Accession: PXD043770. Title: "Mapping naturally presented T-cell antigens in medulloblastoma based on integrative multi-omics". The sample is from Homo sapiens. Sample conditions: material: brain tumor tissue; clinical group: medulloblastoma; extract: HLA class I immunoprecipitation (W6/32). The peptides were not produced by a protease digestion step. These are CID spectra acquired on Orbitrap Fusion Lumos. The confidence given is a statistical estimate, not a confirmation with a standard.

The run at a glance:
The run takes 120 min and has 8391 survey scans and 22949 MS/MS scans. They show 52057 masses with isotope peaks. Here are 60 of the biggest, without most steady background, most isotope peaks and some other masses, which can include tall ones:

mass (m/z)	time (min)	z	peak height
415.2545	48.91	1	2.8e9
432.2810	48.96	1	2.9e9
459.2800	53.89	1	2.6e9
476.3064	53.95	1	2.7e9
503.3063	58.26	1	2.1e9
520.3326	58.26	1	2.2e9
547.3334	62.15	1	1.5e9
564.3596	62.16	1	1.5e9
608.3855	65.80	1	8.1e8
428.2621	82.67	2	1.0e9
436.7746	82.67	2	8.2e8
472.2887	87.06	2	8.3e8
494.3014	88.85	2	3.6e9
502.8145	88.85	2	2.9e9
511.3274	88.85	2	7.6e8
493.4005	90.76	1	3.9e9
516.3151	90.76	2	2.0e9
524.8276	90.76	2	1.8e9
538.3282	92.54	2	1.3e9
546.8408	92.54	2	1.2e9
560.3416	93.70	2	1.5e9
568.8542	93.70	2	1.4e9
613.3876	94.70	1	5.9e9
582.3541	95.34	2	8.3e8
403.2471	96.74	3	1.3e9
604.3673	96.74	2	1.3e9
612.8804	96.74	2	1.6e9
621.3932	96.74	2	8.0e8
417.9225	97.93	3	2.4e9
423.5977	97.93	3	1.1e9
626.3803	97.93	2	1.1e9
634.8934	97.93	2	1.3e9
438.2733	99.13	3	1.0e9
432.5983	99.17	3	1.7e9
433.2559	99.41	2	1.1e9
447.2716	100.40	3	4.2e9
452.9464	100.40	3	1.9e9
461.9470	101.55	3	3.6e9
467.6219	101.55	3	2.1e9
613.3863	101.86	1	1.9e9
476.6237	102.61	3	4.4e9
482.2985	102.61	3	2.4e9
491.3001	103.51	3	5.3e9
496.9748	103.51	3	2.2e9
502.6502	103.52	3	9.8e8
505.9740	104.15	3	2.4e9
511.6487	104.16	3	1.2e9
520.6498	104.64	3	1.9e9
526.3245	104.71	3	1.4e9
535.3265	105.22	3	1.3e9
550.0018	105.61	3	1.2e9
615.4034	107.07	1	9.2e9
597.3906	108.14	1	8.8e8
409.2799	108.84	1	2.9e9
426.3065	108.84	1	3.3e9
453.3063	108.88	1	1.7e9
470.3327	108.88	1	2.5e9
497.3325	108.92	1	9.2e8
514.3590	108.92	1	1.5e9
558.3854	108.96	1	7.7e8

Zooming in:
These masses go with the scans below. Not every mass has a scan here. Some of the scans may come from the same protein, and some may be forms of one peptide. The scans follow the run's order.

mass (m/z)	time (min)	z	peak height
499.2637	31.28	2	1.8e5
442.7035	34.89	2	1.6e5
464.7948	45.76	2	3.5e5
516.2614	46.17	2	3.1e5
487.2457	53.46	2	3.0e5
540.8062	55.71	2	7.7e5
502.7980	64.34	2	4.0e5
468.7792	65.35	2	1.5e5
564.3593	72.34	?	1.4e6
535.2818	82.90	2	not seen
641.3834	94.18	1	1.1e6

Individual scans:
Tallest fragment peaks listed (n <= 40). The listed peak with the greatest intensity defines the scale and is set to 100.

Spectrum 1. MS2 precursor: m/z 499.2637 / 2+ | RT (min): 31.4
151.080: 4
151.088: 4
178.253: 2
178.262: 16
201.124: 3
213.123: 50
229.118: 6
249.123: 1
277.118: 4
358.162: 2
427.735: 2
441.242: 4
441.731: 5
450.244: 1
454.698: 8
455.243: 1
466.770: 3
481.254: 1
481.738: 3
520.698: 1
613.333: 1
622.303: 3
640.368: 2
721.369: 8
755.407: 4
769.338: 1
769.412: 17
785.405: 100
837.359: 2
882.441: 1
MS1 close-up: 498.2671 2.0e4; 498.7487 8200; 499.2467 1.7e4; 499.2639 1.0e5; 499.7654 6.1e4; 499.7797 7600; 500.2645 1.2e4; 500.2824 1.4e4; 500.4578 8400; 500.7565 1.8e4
Proposed sequence: VEEKEGIPP (confidence 99%)
Source protein: Ubiquitin-like protein NEDD8 (NEDD8, Q15843)
Labelled peaks:
201.124 → a2
213.123 → y2
229.118 → b2
358.162 → b3
441.731 → b8++
640.368 → y6
769.412 → y7
785.405 → b7

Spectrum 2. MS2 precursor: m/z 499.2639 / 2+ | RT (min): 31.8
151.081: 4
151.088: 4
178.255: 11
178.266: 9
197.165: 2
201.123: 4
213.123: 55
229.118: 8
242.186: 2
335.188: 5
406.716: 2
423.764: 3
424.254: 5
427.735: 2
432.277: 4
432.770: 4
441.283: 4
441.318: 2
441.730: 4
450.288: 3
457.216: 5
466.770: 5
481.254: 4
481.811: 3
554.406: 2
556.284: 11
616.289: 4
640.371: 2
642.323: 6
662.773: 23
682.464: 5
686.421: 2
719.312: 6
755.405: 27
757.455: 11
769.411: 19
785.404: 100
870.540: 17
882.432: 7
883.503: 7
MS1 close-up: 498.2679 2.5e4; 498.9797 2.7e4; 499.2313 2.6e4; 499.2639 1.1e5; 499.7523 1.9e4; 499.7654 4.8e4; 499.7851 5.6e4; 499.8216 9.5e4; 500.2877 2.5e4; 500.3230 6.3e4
Same precursor as scan 1 and at about the same time. The peaks in common include scan 1's b2, b7, b8++, y2, y6 and y7.
Proposed sequence: VEEKEGIPP (confidence 95%)
Source protein: Ubiquitin-like protein NEDD8 (NEDD8, Q15843)
Labelled peaks:
201.123 → a2
213.123 → y2
229.118 → b2
441.730 → b8++
640.371 → y6
769.411 → y7
785.404 → b7
Likely also present: KLAKLQAQV, 2+, precursor 499.82. Ions: b2 242.186, b4 441.318, b5 554.406, b6 682.464, y6 686.421, y7 757.455, y8 870.540

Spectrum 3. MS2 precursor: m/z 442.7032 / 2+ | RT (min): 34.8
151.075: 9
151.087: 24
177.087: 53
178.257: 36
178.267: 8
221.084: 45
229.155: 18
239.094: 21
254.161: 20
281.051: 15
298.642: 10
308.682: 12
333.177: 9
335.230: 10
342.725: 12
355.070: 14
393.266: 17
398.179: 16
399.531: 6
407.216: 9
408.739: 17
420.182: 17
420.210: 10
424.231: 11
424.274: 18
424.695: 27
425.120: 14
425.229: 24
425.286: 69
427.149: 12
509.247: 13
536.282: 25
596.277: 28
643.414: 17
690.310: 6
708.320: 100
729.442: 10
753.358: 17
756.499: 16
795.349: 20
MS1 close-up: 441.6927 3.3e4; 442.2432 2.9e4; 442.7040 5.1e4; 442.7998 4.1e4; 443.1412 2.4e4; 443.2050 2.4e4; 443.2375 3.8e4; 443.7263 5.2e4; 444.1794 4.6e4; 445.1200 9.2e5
Proposed sequence: FESTSGVSA (confidence 99%)
Source protein: Integrator complex subunit 2 (INTS2, Q9H0H0)
Labelled peaks:
177.087 → y2
333.177 → y4
420.210 → y5
690.310 → b7-H2O
708.320 → b7
795.349 → b8

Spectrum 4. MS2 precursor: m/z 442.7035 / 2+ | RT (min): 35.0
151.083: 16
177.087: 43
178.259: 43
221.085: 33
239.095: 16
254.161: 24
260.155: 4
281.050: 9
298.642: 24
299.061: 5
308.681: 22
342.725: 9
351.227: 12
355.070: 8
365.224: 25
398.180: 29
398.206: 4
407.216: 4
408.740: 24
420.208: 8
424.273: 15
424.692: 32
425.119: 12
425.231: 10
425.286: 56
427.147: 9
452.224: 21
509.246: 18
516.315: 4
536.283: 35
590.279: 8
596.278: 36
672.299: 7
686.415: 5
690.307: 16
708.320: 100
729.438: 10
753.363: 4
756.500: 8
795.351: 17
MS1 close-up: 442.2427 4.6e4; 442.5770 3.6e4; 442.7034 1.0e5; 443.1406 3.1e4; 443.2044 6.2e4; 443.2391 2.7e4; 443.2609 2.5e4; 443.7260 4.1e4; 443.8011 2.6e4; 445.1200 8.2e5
The same precursor as scan 3 and at about the same time. The peaks in common include that scan's b7, b8, y2 and y5.
Proposed sequence: FESTSGVSA (confidence 90%)
Source protein: Integrator complex subunit 2 (INTS2, Q9H0H0)
Labelled peaks:
177.087 → y2
420.208 → y5
590.279 → y7-H2O
690.307 → b7-H2O
708.320 → b7
795.351 → b8

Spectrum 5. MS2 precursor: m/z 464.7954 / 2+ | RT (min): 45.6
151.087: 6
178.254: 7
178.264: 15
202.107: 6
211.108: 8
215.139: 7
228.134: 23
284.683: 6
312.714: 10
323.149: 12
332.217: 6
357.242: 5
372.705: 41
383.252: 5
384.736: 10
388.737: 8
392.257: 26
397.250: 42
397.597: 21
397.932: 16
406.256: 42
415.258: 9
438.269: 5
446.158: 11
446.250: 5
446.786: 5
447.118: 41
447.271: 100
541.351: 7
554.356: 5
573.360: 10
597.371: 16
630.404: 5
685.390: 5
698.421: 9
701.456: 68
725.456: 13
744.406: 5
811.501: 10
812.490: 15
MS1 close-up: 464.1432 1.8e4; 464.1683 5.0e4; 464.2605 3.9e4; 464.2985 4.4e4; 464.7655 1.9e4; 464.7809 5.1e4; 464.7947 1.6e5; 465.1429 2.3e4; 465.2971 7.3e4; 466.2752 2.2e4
Proposed sequence: VQKLQTLV (confidence 99%)
Source protein: Kinectin (KTN1, Q86UP2)
Labelled peaks:
211.108 → b2-NH3
228.134 → b2
332.217 → y3
397.250 → b7-H2O++
406.256 → b7++
415.258 → y7++
573.360 → y5
597.371 → b5
698.421 → b6
701.456 → y6
811.501 → b7
812.490 → y7-NH3

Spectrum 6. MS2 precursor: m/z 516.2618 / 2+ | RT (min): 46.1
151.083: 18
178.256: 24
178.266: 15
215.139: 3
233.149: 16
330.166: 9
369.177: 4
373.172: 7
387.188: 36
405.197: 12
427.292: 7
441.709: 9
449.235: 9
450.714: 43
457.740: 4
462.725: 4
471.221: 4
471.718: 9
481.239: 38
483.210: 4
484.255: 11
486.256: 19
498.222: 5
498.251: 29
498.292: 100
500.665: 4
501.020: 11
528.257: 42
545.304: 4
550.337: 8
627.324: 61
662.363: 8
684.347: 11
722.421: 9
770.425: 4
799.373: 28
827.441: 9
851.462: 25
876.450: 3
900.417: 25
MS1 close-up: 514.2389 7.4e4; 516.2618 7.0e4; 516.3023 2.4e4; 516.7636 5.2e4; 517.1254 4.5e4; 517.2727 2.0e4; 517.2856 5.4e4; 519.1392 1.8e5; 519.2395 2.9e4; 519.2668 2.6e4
Proposed sequence: HQYVVGDTI (confidence 99%)
Source protein: E3 ubiquitin-protein ligase RNF10 (RNF10, Q8N5U6)
Labelled peaks:
215.139 → y2-H2O
233.149 → y2
330.166 → y3-H2O
373.172 → int(VGDT)
387.188 → y4-H2O
405.197 → y4
441.709 → b8-H2O++
450.714 → b8++
486.256 → y5-H2O
528.257 → b4
627.324 → b5
684.347 → b6
799.373 → b7
876.450 → y8-H2O
900.417 → b8

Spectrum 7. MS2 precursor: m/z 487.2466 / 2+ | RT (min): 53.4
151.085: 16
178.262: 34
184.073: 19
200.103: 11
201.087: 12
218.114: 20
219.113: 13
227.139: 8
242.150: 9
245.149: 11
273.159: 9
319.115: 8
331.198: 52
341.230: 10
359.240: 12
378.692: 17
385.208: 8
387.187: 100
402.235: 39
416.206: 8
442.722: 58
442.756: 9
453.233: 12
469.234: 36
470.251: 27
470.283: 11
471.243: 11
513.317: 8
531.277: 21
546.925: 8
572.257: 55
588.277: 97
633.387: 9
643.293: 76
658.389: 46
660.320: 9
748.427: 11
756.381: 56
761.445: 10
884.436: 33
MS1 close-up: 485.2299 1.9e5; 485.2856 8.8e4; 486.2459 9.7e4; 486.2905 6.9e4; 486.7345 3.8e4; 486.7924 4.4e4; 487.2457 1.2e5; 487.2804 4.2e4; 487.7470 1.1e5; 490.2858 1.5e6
Proposed sequence: AEIEEALQA (confidence 99%)
Source protein: Modulator of apoptosis 1 (MOAP1, Q96BY2)
Labelled peaks:
200.103 → y2-H2O
201.087 → b2
218.114 → y2
331.198 → y3
385.208 → y4-NH3
402.235 → y4
531.277 → y5
572.257 → b5
643.293 → b6
660.320 → y6
756.381 → b7
884.436 → b8

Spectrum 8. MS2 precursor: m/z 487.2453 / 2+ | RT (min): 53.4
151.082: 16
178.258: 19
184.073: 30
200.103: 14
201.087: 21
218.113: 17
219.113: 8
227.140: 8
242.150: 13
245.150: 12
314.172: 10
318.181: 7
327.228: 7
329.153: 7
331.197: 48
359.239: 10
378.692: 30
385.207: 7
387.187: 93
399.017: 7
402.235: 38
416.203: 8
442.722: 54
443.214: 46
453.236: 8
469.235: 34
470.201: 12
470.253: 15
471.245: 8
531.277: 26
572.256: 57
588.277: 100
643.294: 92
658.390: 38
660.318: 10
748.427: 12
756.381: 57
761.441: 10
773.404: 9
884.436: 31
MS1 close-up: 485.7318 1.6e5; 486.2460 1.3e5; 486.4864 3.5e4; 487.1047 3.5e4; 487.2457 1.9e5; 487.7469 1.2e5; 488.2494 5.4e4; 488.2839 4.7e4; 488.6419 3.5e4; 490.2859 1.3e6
The same precursor as scan 7 and at about the same time. Recurring here: scan 7's b6, b7, b8, y2, y3, y4, y5 and y6.
Proposed sequence: AEIEEALQA (confidence 99%)
Source protein: Modulator of apoptosis 1 (MOAP1, Q96BY2)
Labelled peaks:
200.103 → y2-H2O
201.087 → b2
218.113 → y2
242.150 → int(LQ)
314.172 → b3
331.197 → y3
385.207 → y4-NH3
402.235 → y4
443.214 → b4
531.277 → y5
572.256 → b5
643.294 → b6
660.318 → y6
756.381 → b7
773.404 → y7
884.436 → b8

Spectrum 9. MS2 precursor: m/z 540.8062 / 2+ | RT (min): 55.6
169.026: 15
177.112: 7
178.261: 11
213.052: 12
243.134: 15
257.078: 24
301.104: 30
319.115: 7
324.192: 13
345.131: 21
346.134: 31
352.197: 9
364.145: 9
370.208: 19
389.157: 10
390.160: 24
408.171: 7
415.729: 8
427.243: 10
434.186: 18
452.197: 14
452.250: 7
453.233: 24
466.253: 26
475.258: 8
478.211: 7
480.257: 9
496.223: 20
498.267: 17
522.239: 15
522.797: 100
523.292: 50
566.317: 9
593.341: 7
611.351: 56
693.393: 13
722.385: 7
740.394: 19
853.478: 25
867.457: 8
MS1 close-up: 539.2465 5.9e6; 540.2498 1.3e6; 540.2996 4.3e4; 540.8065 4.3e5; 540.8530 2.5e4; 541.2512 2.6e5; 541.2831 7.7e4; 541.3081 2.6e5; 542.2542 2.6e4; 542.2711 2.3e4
Proposed sequence: QVLELQHTL (confidence 99%)
Source protein: Short coiled-coil protein (SCOC, Q9UIL1)
Labelled peaks:
324.192 → b3-NH3
352.197 → y3-H2O
370.208 → y3
415.729 → b7-H2O++
427.243 → y7++
452.250 → b4-H2O
453.233 → b4-NH3
466.253 → b8-H2O++
475.258 → b8++
480.257 → y4-H2O
498.267 → y4
566.317 → b5-NH3
593.341 → y5-H2O
611.351 → y5
693.393 → b6-H2O
722.385 → y6-H2O
740.394 → y6
853.478 → y7

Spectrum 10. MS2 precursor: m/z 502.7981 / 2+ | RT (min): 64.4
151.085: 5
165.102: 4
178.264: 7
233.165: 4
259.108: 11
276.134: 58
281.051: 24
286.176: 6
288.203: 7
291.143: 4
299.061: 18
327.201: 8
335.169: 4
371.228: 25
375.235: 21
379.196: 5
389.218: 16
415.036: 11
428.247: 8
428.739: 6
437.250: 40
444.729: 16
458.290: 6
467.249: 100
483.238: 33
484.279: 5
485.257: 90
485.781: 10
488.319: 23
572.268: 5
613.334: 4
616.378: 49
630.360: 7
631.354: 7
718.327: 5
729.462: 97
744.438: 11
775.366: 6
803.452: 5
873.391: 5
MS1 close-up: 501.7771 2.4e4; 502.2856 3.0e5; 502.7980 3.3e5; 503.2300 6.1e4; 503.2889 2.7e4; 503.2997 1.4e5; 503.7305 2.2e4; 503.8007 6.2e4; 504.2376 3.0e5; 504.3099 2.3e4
Proposed sequence: FQIQISRI (confidence 98%)
Source protein: Oncostatin-M-specific receptor subunit beta (OSMR, Q99650)
Labelled peaks:
259.108 → b2-NH3
276.134 → b2
288.203 → y2
375.235 → y3
389.218 → b3
428.247 → b7-H2O++
428.739 → b7-NH3++
437.250 → b7++
488.319 → y4
613.334 → b5-NH3
616.378 → y5
630.360 → b5
729.462 → y6

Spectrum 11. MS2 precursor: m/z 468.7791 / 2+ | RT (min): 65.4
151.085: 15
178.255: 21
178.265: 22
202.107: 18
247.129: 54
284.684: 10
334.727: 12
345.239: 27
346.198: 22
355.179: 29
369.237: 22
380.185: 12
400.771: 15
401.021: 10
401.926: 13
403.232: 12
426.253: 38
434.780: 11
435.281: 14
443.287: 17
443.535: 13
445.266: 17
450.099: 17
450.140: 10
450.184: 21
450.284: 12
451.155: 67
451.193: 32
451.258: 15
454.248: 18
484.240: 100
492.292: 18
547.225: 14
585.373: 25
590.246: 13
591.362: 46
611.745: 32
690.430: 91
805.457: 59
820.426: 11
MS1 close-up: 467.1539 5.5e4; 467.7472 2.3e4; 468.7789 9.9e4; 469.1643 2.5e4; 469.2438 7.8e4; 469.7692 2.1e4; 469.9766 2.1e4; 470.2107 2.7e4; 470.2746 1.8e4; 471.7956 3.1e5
Proposed sequence: HQLIVVDI (confidence 80%)
Source protein: Eukaryotic elongation factor 2 kinase (EEF2K, O00418), if the peptide is right
Labelled peaks:
247.129 → y2
346.198 → y3
403.232 → b7++
445.266 → y4
492.292 → b4
591.362 → b5
690.430 → b6
805.457 → b7

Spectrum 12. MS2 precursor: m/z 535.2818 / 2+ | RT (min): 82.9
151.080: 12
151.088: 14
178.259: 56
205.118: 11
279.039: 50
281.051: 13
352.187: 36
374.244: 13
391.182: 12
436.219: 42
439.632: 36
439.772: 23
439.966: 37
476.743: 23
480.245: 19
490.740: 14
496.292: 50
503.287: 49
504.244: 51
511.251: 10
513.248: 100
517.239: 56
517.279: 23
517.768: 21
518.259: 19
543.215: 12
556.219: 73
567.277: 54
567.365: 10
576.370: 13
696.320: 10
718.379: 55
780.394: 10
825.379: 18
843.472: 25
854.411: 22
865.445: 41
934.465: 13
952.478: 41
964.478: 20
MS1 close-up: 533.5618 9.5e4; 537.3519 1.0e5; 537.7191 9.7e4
Proposed sequence: ILFESQFSV (confidence 99%)
Source protein: Signal transducer and activator of transcription 5B (STAT5B, P51692)
Labelled peaks:
205.118 → y2
352.187 → y3
374.244 → b3
480.245 → y4
503.287 → b4
567.277 → y5
696.320 → y6
718.379 → b6
825.379 → y7-H2O
865.445 → b7
934.465 → b8-H2O
952.478 → b8

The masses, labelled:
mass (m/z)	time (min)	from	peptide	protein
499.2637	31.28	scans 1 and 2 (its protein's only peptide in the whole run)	VEEKEGIPP	NEDD8 (rests on one peptide)
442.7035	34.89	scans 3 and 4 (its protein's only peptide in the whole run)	FESTSGVSA	INTS2 (rests on one peptide)
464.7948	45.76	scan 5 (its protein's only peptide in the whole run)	VQKLQTLV	KTN1 (rests on one peptide)
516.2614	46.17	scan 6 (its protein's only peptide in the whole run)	HQYVVGDTI	RNF10 (rests on one peptide)
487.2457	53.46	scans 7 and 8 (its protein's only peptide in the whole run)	AEIEEALQA	MOAP1 (rests on one peptide)
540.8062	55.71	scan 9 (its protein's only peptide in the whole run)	QVLELQHTL	SCOC (rests on one peptide)
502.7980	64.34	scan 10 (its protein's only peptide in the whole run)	FQIQISRI	OSMR (rests on one peptide)
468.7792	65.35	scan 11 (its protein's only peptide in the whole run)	HQLIVVDI (uncertain)	EEF2K, if the peptide is right (rests on one peptide)
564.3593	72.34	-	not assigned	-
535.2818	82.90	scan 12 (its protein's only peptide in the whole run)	ILFESQFSV	STAT5B (rests on one peptide)
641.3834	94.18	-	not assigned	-